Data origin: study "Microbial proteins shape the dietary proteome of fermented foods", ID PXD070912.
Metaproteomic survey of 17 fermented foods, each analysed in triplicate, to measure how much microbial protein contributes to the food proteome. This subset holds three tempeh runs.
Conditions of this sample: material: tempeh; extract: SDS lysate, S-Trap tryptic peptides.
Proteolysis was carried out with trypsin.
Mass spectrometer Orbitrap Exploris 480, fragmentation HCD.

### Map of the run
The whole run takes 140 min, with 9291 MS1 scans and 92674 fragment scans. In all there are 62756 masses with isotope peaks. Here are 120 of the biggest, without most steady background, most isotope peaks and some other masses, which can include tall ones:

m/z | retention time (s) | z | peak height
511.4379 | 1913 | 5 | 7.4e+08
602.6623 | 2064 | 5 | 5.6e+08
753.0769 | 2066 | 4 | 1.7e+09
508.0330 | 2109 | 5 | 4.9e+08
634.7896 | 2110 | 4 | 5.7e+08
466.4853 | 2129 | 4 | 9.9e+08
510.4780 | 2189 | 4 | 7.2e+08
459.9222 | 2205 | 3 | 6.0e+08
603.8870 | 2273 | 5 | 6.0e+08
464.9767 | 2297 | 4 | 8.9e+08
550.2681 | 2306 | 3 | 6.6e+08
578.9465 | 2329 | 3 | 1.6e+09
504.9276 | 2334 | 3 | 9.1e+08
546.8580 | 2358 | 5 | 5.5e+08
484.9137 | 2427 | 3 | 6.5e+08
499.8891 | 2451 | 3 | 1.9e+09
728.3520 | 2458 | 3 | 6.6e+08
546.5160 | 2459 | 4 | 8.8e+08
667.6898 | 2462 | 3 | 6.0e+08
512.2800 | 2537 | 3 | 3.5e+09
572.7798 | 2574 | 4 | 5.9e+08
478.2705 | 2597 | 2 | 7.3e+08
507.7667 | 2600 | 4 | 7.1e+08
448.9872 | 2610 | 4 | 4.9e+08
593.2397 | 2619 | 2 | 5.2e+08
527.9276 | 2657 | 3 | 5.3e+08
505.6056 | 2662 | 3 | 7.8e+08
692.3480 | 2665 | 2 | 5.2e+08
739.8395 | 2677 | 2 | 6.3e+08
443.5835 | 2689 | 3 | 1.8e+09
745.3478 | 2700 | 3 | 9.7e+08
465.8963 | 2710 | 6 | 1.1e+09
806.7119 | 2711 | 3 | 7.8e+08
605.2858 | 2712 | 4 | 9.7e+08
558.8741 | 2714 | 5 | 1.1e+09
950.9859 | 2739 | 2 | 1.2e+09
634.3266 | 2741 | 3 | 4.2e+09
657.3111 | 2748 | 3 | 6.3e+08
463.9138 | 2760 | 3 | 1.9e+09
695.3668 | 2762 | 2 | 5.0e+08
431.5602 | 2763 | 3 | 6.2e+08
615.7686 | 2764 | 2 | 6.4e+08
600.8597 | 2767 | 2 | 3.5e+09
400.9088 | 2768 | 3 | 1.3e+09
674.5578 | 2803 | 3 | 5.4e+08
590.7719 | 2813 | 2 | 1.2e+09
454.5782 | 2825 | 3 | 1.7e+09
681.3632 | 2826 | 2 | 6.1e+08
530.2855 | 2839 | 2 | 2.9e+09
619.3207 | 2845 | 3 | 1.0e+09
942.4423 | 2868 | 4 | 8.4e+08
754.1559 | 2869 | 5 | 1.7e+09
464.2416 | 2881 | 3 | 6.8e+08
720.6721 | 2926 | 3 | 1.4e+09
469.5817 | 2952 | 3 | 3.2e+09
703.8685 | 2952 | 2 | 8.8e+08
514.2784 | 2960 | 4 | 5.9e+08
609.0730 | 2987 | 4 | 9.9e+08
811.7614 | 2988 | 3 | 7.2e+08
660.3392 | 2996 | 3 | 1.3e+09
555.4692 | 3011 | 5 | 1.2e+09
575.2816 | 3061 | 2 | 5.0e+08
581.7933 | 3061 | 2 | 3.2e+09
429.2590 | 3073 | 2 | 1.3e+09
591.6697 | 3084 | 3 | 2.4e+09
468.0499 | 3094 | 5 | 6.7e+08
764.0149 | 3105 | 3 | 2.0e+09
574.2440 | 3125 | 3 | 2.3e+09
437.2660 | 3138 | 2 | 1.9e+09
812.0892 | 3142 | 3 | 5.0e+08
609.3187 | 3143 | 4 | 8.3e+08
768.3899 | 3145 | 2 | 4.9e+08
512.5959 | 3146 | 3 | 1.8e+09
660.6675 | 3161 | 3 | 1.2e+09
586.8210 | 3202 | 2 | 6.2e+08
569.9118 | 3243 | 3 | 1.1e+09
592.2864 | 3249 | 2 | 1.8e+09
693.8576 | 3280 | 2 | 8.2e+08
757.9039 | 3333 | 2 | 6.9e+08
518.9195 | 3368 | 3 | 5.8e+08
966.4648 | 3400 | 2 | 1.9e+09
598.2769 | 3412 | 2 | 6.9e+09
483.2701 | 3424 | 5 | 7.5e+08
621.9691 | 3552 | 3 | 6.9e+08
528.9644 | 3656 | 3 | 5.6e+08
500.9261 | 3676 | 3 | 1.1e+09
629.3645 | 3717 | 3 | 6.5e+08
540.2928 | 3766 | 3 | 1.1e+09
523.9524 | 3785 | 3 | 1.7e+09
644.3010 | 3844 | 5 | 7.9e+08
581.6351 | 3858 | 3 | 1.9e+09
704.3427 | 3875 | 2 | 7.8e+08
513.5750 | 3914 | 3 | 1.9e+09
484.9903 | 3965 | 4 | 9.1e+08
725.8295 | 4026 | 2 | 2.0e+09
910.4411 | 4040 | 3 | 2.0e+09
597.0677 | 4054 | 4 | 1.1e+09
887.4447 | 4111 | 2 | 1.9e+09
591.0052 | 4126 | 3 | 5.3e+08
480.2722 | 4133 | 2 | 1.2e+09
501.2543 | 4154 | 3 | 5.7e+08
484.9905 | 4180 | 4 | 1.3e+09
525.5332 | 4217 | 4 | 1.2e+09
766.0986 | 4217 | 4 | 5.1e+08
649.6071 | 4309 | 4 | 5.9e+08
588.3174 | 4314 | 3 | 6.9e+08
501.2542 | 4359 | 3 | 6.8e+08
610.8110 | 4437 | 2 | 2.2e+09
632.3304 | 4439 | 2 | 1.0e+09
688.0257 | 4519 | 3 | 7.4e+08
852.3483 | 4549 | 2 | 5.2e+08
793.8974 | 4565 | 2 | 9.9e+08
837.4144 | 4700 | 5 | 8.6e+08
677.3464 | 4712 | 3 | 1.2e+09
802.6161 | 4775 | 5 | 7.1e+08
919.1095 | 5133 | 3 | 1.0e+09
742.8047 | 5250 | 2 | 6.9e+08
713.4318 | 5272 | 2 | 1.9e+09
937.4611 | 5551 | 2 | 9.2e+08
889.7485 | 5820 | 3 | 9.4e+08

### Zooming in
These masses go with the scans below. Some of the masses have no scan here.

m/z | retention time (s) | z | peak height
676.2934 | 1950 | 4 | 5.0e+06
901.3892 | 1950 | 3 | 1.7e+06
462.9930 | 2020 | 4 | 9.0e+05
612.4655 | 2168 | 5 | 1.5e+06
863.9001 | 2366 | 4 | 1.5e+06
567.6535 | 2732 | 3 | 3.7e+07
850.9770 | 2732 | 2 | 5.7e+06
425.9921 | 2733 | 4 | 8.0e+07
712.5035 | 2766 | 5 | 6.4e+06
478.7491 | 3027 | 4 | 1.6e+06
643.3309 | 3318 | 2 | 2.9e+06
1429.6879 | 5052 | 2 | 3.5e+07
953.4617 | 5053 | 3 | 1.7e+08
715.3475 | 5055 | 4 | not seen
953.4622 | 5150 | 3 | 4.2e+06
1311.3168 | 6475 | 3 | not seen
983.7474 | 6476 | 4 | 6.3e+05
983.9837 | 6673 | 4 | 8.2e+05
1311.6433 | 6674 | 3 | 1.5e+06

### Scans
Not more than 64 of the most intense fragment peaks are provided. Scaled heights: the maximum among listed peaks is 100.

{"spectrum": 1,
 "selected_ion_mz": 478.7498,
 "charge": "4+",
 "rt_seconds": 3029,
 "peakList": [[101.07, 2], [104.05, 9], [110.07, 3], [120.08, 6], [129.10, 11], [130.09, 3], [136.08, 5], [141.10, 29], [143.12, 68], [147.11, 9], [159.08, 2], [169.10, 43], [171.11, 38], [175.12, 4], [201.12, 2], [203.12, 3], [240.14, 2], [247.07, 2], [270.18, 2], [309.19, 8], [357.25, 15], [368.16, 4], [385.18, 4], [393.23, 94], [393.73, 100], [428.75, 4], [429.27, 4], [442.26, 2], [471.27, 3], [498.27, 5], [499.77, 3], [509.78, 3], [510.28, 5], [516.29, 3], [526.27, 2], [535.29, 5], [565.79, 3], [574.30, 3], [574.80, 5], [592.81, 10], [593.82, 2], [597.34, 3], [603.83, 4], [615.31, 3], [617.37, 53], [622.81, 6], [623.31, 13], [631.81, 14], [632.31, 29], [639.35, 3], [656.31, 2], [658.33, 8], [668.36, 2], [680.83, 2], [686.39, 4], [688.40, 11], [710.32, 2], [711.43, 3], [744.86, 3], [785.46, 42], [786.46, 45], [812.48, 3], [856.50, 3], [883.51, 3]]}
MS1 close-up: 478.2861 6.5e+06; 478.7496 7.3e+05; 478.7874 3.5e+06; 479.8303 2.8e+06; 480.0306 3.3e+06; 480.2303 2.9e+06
Candidates:
#1 QAGGAIVMDADATSALHKR (probable)
Identified fragments: {"a1": 101.07, "imm(M)": 104.05, "imm(H)": 110.07, "y1": 175.12, "b5-NH3": 368.16, "b5": 385.18, "y8++": 442.26, "b6": 498.27, "y9++": 499.77, "y10++": 535.29, "y11++": 592.81, "b7": 597.34, "y12++": 658.33, "y6": 711.43, "y7": 812.48, "y8": 883.51}

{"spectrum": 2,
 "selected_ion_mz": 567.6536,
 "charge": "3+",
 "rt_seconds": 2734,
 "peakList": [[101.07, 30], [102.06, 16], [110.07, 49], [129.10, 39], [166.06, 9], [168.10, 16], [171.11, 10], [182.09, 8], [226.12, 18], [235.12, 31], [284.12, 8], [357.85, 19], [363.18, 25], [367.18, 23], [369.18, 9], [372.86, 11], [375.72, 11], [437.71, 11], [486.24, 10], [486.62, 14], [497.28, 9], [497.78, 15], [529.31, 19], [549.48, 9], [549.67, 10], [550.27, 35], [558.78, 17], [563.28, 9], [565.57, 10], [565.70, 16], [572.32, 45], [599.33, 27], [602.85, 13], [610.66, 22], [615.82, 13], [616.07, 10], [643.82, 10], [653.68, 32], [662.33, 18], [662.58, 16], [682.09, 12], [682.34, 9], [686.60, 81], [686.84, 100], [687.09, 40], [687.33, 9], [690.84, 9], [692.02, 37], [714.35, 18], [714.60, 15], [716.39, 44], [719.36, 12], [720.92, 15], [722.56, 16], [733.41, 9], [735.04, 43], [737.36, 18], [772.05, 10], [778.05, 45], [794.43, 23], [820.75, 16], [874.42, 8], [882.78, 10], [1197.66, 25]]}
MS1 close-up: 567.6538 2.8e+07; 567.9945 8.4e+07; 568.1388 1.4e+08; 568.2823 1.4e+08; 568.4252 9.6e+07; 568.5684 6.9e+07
Candidates:
#1 LGVPHPLQQNLNKDK (probable)
Identified fragments: {"imm(Q)": 101.07, "imm(H)": 110.07, "y1-H2O": 129.10, "b2": 171.11, "y12++": 716.39, "y14++": 794.43}

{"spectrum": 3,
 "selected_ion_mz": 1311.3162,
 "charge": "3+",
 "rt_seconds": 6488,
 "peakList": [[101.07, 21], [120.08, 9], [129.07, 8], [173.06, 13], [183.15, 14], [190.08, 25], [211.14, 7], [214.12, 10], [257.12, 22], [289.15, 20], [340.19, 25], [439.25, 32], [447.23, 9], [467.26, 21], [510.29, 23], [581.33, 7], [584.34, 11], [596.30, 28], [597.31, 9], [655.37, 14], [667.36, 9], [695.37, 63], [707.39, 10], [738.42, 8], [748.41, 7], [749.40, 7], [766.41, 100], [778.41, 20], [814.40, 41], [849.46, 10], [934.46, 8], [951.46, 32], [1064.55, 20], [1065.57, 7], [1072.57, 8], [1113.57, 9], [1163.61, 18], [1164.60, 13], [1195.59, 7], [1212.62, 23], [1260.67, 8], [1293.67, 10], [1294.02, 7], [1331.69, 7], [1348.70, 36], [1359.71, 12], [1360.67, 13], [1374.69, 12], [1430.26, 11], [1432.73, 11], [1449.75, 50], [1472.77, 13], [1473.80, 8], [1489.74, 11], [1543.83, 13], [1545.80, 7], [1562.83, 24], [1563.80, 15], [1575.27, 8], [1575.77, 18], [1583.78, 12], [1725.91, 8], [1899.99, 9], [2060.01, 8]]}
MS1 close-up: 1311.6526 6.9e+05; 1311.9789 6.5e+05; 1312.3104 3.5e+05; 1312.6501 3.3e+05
Candidates:
#1 AGQPIEVAPSYVFLASNQC[Carbamidomethyl]SSYITGQVLHPNGGTVVNG (confident)
Identified fragments: {"a2": 101.07, "imm(F)": 120.08, "b2": 129.07, "y2-NH3": 173.06, "int(PI-CO)": 183.15, "y2": 190.08, "int(PI)": 211.14, "int(VN)": 214.12, "b3": 257.12, "y3": 289.15, "int(PIE)": 340.19, "int(PIEV)": 439.25, "int(PSYV)": 447.23, "b5": 467.26, "int(PIEVA)": 510.29, "b6": 596.30, "b7": 695.37, "b8-H2O": 748.41, "b8-NH3": 749.40, "b8": 766.41, "y9": 814.40, "y10": 951.46, "y11": 1064.55, "b11": 1113.57, "y12": 1163.61, "b12-NH3": 1195.59, "b12": 1212.62, "y14-NH3": 1331.69, "y14": 1348.70, "b13": 1359.71, "y26++": 1360.67, "y15-NH3": 1432.73, "y15": 1449.75, "b14": 1472.77, "b15": 1543.83, "y16-NH3": 1545.80, "y16": 1562.83, "y30-NH3++": 1575.27, "y30-NH3++ isotope": 1575.77, "y30++": 1583.78, "y17": 1725.91, "y19": 1899.99, "y20": 2060.01}

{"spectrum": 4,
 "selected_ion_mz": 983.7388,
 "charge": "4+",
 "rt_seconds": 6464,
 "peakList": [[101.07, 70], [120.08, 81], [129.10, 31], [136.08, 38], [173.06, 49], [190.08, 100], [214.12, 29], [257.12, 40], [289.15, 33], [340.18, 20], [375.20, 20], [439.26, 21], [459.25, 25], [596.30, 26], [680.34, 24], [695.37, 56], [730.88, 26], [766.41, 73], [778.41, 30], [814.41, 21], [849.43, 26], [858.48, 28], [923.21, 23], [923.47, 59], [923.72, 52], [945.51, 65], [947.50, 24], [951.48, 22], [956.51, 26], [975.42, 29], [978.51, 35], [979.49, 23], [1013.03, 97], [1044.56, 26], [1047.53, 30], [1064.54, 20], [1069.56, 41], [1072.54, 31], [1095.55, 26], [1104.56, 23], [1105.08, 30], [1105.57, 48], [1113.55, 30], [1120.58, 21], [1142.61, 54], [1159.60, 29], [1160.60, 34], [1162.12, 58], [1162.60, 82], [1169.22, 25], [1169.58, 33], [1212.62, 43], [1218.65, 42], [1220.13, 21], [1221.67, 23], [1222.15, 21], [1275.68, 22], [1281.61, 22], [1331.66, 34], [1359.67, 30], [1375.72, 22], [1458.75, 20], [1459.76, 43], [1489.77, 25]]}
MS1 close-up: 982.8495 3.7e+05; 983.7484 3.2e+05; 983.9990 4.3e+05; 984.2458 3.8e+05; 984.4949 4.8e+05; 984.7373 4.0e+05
Same neutral mass as scan 3, at another charge and at about the same time. Shared peaks include scan 3's b8, b11, b12, y2, y3, y9, y10 and y11.
Candidates:
#1 AGQPIEVAPSYVFLASNQC[Carbamidomethyl]SSYITGQVLHPNGGTVVNG (probable)
Identified fragments: {"a2": 101.07, "imm(F)": 120.08, "imm(Y)": 136.08, "y2-NH3": 173.06, "y2": 190.08, "b3": 257.12, "y3": 289.15, "int(PIE)": 340.18, "int(PIEV)": 439.26, "b6": 596.30, "b7": 695.37, "b8": 766.41, "y9": 814.41, "y10": 951.48, "precursor-NH3++++": 979.49, "y11-NH3": 1047.53, "y11": 1064.54, "b11-H2O": 1095.55, "b11": 1113.55, "b12": 1212.62, "y14-NH3": 1331.66, "b13": 1359.67}

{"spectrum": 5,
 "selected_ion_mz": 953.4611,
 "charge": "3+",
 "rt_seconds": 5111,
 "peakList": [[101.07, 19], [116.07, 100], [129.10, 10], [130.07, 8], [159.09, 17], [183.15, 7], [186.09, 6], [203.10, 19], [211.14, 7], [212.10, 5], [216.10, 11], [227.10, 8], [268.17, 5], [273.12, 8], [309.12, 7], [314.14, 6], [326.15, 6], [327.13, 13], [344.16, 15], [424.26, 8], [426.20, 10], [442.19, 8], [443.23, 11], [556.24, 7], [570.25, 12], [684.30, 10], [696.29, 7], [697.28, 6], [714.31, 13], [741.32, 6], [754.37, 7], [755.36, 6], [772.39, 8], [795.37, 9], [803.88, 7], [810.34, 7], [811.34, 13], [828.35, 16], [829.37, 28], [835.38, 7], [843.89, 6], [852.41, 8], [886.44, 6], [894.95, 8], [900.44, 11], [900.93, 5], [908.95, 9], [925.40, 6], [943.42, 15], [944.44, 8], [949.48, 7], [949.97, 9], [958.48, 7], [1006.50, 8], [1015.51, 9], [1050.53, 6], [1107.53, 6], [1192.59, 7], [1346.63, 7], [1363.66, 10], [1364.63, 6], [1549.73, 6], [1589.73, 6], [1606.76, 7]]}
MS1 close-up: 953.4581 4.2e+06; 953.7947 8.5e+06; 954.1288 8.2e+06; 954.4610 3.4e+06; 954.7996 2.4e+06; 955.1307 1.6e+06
Candidates:
#1 QSQVSELKYEGNWGPLVNPESQQGSP (confident)
Identified fragments: {"a1": 101.07, "y1": 116.07, "imm(W)": 159.09, "int(PL-CO)": 183.15, "int(QG)": 186.09, "y2": 203.10, "int(PL)": 211.14, "int(NP)": 212.10, "b2": 216.10, "int(PE)": 227.10, "int(GPL)": 268.17, "int(QGS)": 273.12, "int(PES)": 314.14, "b3-H2O": 326.15, "b3-NH3": 327.13, "b3": 344.16, "int(PLVN)": 424.26, "b4-NH3": 426.20, "int(PESQ)": 442.19, "b4": 443.23, "int(PESQQ)": 570.25, "y7-H2O": 714.31, "b7-H2O": 754.37, "b7-NH3": 755.36, "b7": 772.39, "b14-NH3++": 795.37, "b14++": 803.88, "y8": 829.37, "b15-NH3++": 843.89, "b15++": 852.41, "b16-NH3++": 900.44, "b16++": 908.95, "y9-H2O": 925.40, "y9": 943.42, "b17-H2O++": 949.48, "b17-NH3++": 949.97, "b17++": 958.48, "b18-H2O++": 1006.50, "b18++": 1015.51, "b10": 1192.59, "b12-NH3": 1346.63, "b12": 1363.66, "b13": 1549.73, "b14-NH3": 1589.73, "b14": 1606.76}

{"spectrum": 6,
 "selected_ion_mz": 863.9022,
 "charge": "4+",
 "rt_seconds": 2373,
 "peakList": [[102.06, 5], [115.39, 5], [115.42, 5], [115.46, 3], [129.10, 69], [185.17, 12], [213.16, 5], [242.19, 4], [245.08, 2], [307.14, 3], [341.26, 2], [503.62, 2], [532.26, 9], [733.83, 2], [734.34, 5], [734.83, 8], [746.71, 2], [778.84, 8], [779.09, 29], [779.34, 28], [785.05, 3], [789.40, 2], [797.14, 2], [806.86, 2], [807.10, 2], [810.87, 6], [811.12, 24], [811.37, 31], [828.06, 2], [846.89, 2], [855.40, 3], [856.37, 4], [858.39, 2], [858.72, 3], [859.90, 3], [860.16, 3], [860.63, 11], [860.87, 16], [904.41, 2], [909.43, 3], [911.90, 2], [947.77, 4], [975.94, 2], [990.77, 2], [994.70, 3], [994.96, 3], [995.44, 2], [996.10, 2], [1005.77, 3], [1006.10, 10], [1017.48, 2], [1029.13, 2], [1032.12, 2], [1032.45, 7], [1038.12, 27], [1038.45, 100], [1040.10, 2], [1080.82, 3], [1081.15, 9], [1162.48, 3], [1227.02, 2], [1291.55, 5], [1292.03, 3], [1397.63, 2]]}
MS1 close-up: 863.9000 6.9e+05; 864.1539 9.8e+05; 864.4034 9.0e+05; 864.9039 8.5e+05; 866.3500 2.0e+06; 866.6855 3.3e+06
Candidates:
#1 VIKPPTDEQQQRPQEEEEEEEDEKPQC[Carbamidomethyl]K (probable)
Identified fragments: {"imm(E)": 102.06, "y1-H2O": 129.10, "a2": 185.17, "b2": 213.16, "y2": 307.14, "b3": 341.26, "y4": 532.26, "y25++++": 778.84, "y6": 789.40, "y26++++": 810.87, "y7": 904.41, "y24+++": 1005.77, "y25+++": 1038.12, "y26+++": 1080.82, "y26+++ isotope": 1081.15, "y9": 1162.48, "y10": 1291.55}

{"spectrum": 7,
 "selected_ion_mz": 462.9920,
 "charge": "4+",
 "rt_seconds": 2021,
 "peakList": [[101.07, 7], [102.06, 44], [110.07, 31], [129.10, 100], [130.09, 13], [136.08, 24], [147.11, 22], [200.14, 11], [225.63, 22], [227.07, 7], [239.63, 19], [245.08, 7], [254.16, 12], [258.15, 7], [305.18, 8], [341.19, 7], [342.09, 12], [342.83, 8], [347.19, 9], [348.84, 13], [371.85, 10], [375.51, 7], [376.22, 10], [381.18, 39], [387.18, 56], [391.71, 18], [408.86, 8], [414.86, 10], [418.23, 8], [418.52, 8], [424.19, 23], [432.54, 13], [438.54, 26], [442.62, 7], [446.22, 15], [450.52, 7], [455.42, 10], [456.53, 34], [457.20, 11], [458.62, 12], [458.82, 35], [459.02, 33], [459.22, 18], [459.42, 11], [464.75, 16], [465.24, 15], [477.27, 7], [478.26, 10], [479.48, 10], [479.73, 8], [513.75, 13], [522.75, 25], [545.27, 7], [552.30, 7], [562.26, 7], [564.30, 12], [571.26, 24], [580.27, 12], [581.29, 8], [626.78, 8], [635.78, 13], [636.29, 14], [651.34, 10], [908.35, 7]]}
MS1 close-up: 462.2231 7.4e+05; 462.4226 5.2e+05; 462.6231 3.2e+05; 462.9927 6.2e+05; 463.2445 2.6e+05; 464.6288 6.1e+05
Candidates:
#1 AKTFDEKHQLSSTASAK (probable)
Identified fragments: {"imm(Q)": 101.07, "imm(E)": 102.06, "imm(H)": 110.07, "y1-H2O": 129.10, "y1-NH3": 130.09, "y1": 147.11, "b2": 200.14, "y3": 305.18, "y4": 376.22, "y5": 477.27, "b5-H2O": 545.27, "y6": 564.30, "y7": 651.34}

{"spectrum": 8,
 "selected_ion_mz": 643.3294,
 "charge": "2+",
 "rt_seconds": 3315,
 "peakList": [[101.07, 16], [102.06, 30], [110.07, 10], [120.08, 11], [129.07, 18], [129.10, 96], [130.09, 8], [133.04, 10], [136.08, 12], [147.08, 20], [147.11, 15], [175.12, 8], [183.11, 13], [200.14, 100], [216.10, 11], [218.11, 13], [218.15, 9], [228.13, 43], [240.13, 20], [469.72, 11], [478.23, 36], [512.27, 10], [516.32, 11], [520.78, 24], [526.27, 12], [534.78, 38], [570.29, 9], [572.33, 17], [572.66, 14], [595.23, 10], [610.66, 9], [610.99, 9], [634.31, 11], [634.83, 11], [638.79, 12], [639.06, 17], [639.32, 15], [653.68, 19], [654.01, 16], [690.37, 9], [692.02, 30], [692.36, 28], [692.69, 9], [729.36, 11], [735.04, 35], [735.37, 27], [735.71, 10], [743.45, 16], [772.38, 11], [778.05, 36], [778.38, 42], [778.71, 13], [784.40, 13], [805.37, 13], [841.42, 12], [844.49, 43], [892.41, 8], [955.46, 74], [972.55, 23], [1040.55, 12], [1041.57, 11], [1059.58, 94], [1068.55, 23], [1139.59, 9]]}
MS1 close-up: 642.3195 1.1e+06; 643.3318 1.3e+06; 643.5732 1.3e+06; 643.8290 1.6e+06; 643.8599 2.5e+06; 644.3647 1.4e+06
Candidates:
#1 TNDRPSIGNLAGA (confident)
Identified fragments: {"y2-H2O": 129.07, "y2": 147.08, "b2": 216.10, "y3": 218.11, "b9-NH3++": 469.72, "b9++": 478.23, "b10-NH3++": 526.27, "b10++": 534.78, "b11++": 570.29, "b7": 784.40, "b8": 841.42, "b9": 955.46, "a10": 1040.55, "b10": 1068.55, "b11": 1139.59}

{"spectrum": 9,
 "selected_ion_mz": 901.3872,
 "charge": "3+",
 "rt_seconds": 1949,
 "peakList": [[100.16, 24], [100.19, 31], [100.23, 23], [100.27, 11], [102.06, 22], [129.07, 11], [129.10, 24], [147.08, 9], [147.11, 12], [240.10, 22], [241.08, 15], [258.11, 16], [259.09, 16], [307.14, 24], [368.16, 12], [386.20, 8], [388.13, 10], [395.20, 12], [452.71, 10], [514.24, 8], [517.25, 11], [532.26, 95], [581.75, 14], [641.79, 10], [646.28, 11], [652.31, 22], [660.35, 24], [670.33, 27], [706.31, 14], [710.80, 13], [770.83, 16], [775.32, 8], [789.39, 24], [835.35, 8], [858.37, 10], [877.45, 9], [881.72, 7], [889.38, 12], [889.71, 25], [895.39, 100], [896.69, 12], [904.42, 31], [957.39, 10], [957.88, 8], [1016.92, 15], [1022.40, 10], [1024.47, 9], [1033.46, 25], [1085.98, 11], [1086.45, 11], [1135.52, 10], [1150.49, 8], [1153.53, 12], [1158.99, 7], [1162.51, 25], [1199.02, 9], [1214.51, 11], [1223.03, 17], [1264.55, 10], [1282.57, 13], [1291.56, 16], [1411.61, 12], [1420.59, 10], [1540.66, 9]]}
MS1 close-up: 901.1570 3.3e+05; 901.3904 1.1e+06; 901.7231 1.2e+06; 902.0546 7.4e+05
Compared with scan 6, this peptide measures about 750.44 Da lighter. The peaks in common include scan 6's y2, y4, y6, y7 and y10.
Candidates:
#1 EQQQRPQEEEEEEEDEKPQC[Carbamidomethyl]K (confident)
Identified fragments: {"a1": 102.06, "y1-H2O": 129.10, "y1": 147.11, "b2-H2O": 240.10, "b2-NH3": 241.08, "b2": 258.11, "int(EE)": 259.09, "y2": 307.14, "b3-H2O": 368.16, "int(EEE)": 388.13, "y6++": 395.20, "y7++": 452.71, "y4-H2O": 514.24, "y4": 532.26, "y9++": 581.75, "b10++": 641.79, "y10++": 646.28, "b5-H2O": 652.31, "y5": 660.35, "b5": 670.33, "b11++": 706.31, "y11++": 710.80, "b12++": 770.83, "y12++": 775.32, "y6": 789.39, "b13++": 835.35, "y20+++": 858.37, "precursor-H2O+++": 895.39, "y7": 904.42, "b15++": 957.39, "y16++": 1016.92, "b8": 1024.47, "y8": 1033.46, "y17-NH3++": 1086.45, "b9-H2O": 1135.52, "y18-NH3++": 1150.49, "b9": 1153.53, "y18++": 1158.99, "y9": 1162.51, "y19-NH3++": 1214.51, "y19++": 1223.03, "b10-H2O": 1264.55, "b10": 1282.57, "y10": 1291.56, "b11": 1411.61, "y11": 1420.59, "b12": 1540.66}

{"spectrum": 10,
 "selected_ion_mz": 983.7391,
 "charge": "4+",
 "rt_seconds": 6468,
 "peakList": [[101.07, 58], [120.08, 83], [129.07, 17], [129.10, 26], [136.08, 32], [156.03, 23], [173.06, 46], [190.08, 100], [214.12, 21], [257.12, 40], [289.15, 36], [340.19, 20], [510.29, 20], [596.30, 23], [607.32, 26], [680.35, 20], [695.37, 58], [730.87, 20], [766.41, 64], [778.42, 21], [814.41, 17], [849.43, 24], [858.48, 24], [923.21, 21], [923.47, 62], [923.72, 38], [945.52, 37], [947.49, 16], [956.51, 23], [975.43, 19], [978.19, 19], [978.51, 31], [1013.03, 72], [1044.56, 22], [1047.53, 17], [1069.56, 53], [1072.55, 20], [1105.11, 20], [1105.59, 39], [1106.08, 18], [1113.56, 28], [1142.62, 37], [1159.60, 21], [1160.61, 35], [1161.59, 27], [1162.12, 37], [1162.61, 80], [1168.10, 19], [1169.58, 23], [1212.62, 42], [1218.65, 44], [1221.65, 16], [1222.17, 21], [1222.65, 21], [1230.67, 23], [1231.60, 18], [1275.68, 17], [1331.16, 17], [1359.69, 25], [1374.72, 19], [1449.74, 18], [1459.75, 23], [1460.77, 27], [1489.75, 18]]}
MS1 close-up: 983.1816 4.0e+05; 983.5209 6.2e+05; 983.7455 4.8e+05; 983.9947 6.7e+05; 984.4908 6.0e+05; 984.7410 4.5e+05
The same neutral mass as scan 3, in a different charge state and at about the same time. Recurring here: scan 3's b8, b11, b12, b13, y2, y3, y9 and y15.
Candidates:
#1 AGQPIEVAPSYVFLASNQC[Carbamidomethyl]SSYITGQVLHPNGGTVVNG (probable)
Identified fragments: {"a2": 101.07, "imm(F)": 120.08, "b2": 129.07, "imm(Y)": 136.08, "y2-NH3": 173.06, "y2": 190.08, "b3": 257.12, "y3": 289.15, "int(PIE)": 340.19, "int(PIEVA)": 510.29, "b6": 596.30, "b7": 695.37, "b8": 766.41, "y9": 814.41, "y11-NH3": 1047.53, "b11": 1113.56, "b12": 1212.62, "b13": 1359.69, "y15": 1449.74}

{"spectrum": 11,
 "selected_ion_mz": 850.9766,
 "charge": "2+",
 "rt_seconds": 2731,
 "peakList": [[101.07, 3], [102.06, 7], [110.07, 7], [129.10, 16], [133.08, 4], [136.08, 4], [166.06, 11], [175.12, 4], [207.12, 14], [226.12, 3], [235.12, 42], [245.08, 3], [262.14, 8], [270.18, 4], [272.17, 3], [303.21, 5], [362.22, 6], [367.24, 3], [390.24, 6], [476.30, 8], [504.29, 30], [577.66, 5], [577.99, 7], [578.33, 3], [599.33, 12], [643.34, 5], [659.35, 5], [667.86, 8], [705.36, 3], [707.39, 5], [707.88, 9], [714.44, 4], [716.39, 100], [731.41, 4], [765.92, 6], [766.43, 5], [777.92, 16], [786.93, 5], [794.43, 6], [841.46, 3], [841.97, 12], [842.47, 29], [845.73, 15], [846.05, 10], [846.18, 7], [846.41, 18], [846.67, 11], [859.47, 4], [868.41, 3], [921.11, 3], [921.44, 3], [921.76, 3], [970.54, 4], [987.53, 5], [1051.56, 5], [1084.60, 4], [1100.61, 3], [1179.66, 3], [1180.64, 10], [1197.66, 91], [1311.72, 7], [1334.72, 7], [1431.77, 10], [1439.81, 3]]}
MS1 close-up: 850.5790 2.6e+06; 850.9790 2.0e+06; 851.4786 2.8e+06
Candidates:
#1 LGVPHPLQQNLNKDK (confident)
Identified fragments: {"imm(Q)": 101.07, "imm(H)": 110.07, "y1-H2O": 129.10, "int(PH-CO)": 207.12, "int(PH)": 235.12, "y2": 262.14, "b3": 270.18, "b4": 367.24, "y3": 390.24, "a5": 476.30, "b5": 504.29, "b11++": 599.33, "y11-NH3++": 659.35, "y11++": 667.86, "y12-H2O++": 707.39, "y12-NH3++": 707.88, "b7": 714.44, "y12++": 716.39, "y6": 731.41, "y13++": 765.92, "b14++": 777.92, "y14++": 794.43, "y7-H2O": 841.46, "precursor-H2O++": 841.97, "precursor-NH3++": 842.47, "y7": 859.47, "b9": 970.54, "y8": 987.53, "b10": 1084.60, "y9": 1100.61, "b11-H2O": 1179.66, "b11-NH3": 1180.64, "b11": 1197.66, "b12": 1311.72, "y11": 1334.72, "y12": 1431.77, "b13": 1439.81}

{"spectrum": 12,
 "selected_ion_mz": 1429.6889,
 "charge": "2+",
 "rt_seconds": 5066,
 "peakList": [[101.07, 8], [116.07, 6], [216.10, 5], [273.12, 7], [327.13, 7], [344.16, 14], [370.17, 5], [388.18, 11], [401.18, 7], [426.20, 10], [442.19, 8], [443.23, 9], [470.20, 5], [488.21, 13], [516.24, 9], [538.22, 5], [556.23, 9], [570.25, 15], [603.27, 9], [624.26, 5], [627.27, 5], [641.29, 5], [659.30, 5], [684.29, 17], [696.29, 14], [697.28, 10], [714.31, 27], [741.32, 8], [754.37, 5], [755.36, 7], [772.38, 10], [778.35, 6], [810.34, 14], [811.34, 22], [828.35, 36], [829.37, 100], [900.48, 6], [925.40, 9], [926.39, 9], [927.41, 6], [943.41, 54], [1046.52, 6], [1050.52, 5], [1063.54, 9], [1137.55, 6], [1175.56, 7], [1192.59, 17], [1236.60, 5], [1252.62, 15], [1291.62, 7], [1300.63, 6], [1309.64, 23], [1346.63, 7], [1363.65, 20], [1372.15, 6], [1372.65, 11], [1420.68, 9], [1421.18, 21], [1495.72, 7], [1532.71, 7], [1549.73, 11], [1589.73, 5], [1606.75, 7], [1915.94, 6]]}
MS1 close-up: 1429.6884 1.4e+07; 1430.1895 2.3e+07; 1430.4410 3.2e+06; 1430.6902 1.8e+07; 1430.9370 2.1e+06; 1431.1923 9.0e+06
The same neutral mass as scan 5, at another charge. Shared peaks include scan 5's b7, b10, b12, b13, b14, y1, y8 and y9.
Candidates:
#1 QSQVSELKYEGNWGPLVNPESQQGSP (confident)
Identified fragments: {"a1": 101.07, "y1": 116.07, "b2": 216.10, "int(QGS)": 273.12, "b3-NH3": 327.13, "b3": 344.16, "y4-H2O": 370.17, "y4": 388.18, "int(SQQG)": 401.18, "b4-NH3": 426.20, "int(PESQ)": 442.19, "b4": 443.23, "y5": 516.24, "int(PESQQ)": 570.25, "y6": 603.27, "int(PESQQG)": 627.27, "b6-H2O": 641.29, "b6": 659.30, "y7-H2O": 714.31, "b7-H2O": 754.37, "b7-NH3": 755.36, "b7": 772.38, "y8": 829.37, "b8": 900.48, "y9-H2O": 925.40, "y9-NH3": 926.39, "y9": 943.41, "b9-NH3": 1046.52, "b9": 1063.54, "y11-H2O": 1137.55, "b10-NH3": 1175.56, "b10": 1192.59, "y12": 1252.62, "y13-H2O": 1291.62, "y13": 1309.64, "b12-NH3": 1346.63, "b12": 1363.65, "b25++": 1372.15, "b25++ isotope": 1372.65, "precursor-H2O++": 1420.68, "precursor-NH3++": 1421.18, "y14": 1495.72, "b13-NH3": 1532.71, "b13": 1549.73, "b14-NH3": 1589.73, "b14": 1606.75, "b17": 1915.94}

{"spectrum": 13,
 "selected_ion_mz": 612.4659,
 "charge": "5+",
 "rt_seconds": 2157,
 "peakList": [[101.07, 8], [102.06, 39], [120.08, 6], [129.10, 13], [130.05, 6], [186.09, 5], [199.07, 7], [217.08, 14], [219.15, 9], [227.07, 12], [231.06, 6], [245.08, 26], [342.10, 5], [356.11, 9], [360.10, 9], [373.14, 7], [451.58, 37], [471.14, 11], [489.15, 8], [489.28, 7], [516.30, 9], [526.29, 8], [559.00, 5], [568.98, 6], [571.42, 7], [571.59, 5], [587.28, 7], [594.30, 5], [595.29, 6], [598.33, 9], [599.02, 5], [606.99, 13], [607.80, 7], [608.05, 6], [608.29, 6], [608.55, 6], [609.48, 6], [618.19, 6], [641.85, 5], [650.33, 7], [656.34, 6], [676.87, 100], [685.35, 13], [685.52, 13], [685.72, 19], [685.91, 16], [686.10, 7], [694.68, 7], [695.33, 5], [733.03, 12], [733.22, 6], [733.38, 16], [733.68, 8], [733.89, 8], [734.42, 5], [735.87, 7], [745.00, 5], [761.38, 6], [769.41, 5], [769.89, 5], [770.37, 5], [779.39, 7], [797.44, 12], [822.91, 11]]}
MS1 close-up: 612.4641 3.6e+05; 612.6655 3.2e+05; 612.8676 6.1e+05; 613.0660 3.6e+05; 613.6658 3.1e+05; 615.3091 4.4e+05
Candidates:
#1 EDEDEDEDDEDEQIPSHPPRRPSHGK (probable)
Identified fragments: {"imm(Q)": 101.07, "a1": 102.06, "y1-H2O": 129.10, "a2": 217.08, "b2-H2O": 227.07, "int(DD)": 231.06, "b2": 245.08, "int(DED-H2O)": 342.10, "b3-H2O": 356.11, "int(DED)": 360.10, "int(DEQ)": 373.14, "y12+++": 451.58, "b4-H2O": 471.14, "b4": 489.15, "y13+++": 489.28, "y9++": 516.30, "b5": 618.19, "y17+++": 656.34, "y12++": 676.87, "y18+++": 694.68, "b6": 733.22, "y14++": 797.44}

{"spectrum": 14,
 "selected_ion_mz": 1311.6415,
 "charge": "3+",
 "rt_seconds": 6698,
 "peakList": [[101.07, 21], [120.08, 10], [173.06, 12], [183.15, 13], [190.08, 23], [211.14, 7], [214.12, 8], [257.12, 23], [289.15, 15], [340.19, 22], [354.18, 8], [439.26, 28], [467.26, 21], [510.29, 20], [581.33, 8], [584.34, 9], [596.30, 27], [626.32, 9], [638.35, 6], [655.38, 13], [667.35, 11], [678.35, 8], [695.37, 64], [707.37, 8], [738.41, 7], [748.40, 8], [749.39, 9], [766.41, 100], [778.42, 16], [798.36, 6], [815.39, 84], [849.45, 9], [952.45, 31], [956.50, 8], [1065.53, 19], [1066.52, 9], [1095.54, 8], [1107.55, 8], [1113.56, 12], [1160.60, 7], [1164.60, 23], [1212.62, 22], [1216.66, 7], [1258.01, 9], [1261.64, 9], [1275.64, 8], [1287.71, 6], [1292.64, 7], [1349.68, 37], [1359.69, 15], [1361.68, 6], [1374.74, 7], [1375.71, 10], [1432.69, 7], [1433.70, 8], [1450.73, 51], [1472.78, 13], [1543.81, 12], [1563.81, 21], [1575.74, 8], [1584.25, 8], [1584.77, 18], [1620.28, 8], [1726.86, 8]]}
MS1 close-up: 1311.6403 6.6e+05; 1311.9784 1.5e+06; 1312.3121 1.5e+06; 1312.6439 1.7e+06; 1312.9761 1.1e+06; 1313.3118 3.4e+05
Compared with scan 10, this peptide measures about 0.98 Da heavier. Recurring here: that scan's b6, b7, b8, b11, b12, b13, y2 and y3. Shifted by that mass: that scan's y9 to 815.39, y15 to 1450.73.
Candidates:
#1 AGQPIEVAPSYVFLASNQC[Carbamidomethyl]SSYITGQVLHPN[Deamidated]GGTVVNG (probable)
Identified fragments: {"a2": 101.07, "imm(F)": 120.08, "y2-NH3": 173.06, "int(PI-CO)": 183.15, "y2": 190.08, "int(PI)": 211.14, "int(VN)": 214.12, "b3": 257.12, "y3": 289.15, "int(PIE)": 340.19, "b4": 354.18, "int(PIEV)": 439.26, "b5": 467.26, "int(PIEVA)": 510.29, "b6": 596.30, "b7-NH3": 678.35, "b7": 695.37, "int(PSYVFL)": 707.37, "a8": 738.41, "b8-H2O": 748.40, "b8": 766.41, "y9-NH3": 798.36, "y9": 815.39, "y10": 952.45, "y11": 1065.53, "b11-H2O": 1095.54, "b11": 1113.56, "y12": 1164.60, "b12": 1212.62, "y14": 1349.68, "b13": 1359.69, "y15-NH3": 1433.70, "y15": 1450.73, "b14": 1472.78, "b15": 1543.81, "y16": 1563.81, "y30-NH3++": 1575.74, "y30++": 1584.25, "y30++ isotope": 1584.77, "y17": 1726.86}

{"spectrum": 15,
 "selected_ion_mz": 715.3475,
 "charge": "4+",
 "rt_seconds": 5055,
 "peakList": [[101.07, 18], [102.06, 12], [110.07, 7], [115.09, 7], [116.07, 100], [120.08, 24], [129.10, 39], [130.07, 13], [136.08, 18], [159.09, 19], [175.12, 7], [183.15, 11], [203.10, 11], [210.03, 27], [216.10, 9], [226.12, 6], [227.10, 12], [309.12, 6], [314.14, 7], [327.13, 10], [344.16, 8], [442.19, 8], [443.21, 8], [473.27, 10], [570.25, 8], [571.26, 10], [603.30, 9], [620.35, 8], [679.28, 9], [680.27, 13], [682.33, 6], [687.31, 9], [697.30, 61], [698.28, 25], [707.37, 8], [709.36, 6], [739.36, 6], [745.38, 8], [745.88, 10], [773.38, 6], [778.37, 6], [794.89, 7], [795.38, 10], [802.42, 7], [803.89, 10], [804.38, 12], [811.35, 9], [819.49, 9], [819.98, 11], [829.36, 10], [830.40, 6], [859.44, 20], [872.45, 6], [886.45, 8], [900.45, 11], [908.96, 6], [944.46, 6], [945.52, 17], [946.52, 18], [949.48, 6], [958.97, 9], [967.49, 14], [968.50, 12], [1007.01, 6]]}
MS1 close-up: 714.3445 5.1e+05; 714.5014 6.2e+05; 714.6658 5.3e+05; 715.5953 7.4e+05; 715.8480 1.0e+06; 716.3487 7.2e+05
Same neutral mass as scan 5, at another charge. Shared peaks include that scan's b2, b3, b14++, b16++, y1, y2 and y8.
Candidates:
#1 QSQVSELKYEGNWGPLVNPESQQGSP (probable)
Identified fragments: {"a1": 101.07, "imm(E)": 102.06, "y1": 116.07, "imm(Y)": 136.08, "imm(W)": 159.09, "y2": 203.10, "b2": 216.10, "int(PES)": 314.14, "b3-NH3": 327.13, "b3": 344.16, "int(PESQ)": 442.19, "int(PESQQ)": 570.25, "b12++": 682.33, "b14-H2O++": 794.89, "b14-NH3++": 795.38, "b14++": 803.89, "b14++ isotope": 804.38, "y8-H2O": 811.35, "y8": 829.36, "b16-NH3++": 900.45, "b16++": 908.96, "b17-H2O++": 949.48}

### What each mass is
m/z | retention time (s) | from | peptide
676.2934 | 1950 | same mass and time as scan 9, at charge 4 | EQQQRPQEEEEEEEDEKPQC[Carbamidomethyl]K
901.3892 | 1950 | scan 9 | EQQQRPQEEEEEEEDEKPQC[Carbamidomethyl]K
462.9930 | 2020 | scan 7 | AKTFDEKHQLSSTASAK
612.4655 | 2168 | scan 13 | EDEDEDEDDEDEQIPSHPPRRPSHGK
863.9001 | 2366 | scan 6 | VIKPPTDEQQQRPQEEEEEEEDEKPQC[Carbamidomethyl]K
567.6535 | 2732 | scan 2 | LGVPHPLQQNLNKDK
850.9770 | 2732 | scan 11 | LGVPHPLQQNLNKDK
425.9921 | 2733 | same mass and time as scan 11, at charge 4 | LGVPHPLQQNLNKDK
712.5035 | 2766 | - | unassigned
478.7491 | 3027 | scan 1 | QAGGAIVMDADATSALHKR
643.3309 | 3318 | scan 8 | TNDRPSIGNLAGA
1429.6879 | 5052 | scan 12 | QSQVSELKYEGNWGPLVNPESQQGSP
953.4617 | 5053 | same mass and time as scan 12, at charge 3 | QSQVSELKYEGNWGPLVNPESQQGSP
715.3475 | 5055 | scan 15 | QSQVSELKYEGNWGPLVNPESQQGSP
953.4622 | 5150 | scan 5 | QSQVSELKYEGNWGPLVNPESQQGSP
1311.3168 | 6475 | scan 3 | AGQPIEVAPSYVFLASNQC[Carbamidomethyl]SSYITGQVLHPNGGTVVNG
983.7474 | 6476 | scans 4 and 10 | AGQPIEVAPSYVFLASNQC[Carbamidomethyl]SSYITGQVLHPNGGTVVNG
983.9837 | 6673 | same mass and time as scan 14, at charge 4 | AGQPIEVAPSYVFLASNQC[Carbamidomethyl]SSYITGQVLHPN[Deamidated]GGTVVNG
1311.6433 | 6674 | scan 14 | AGQPIEVAPSYVFLASNQC[Carbamidomethyl]SSYITGQVLHPN[Deamidated]GGTVVNG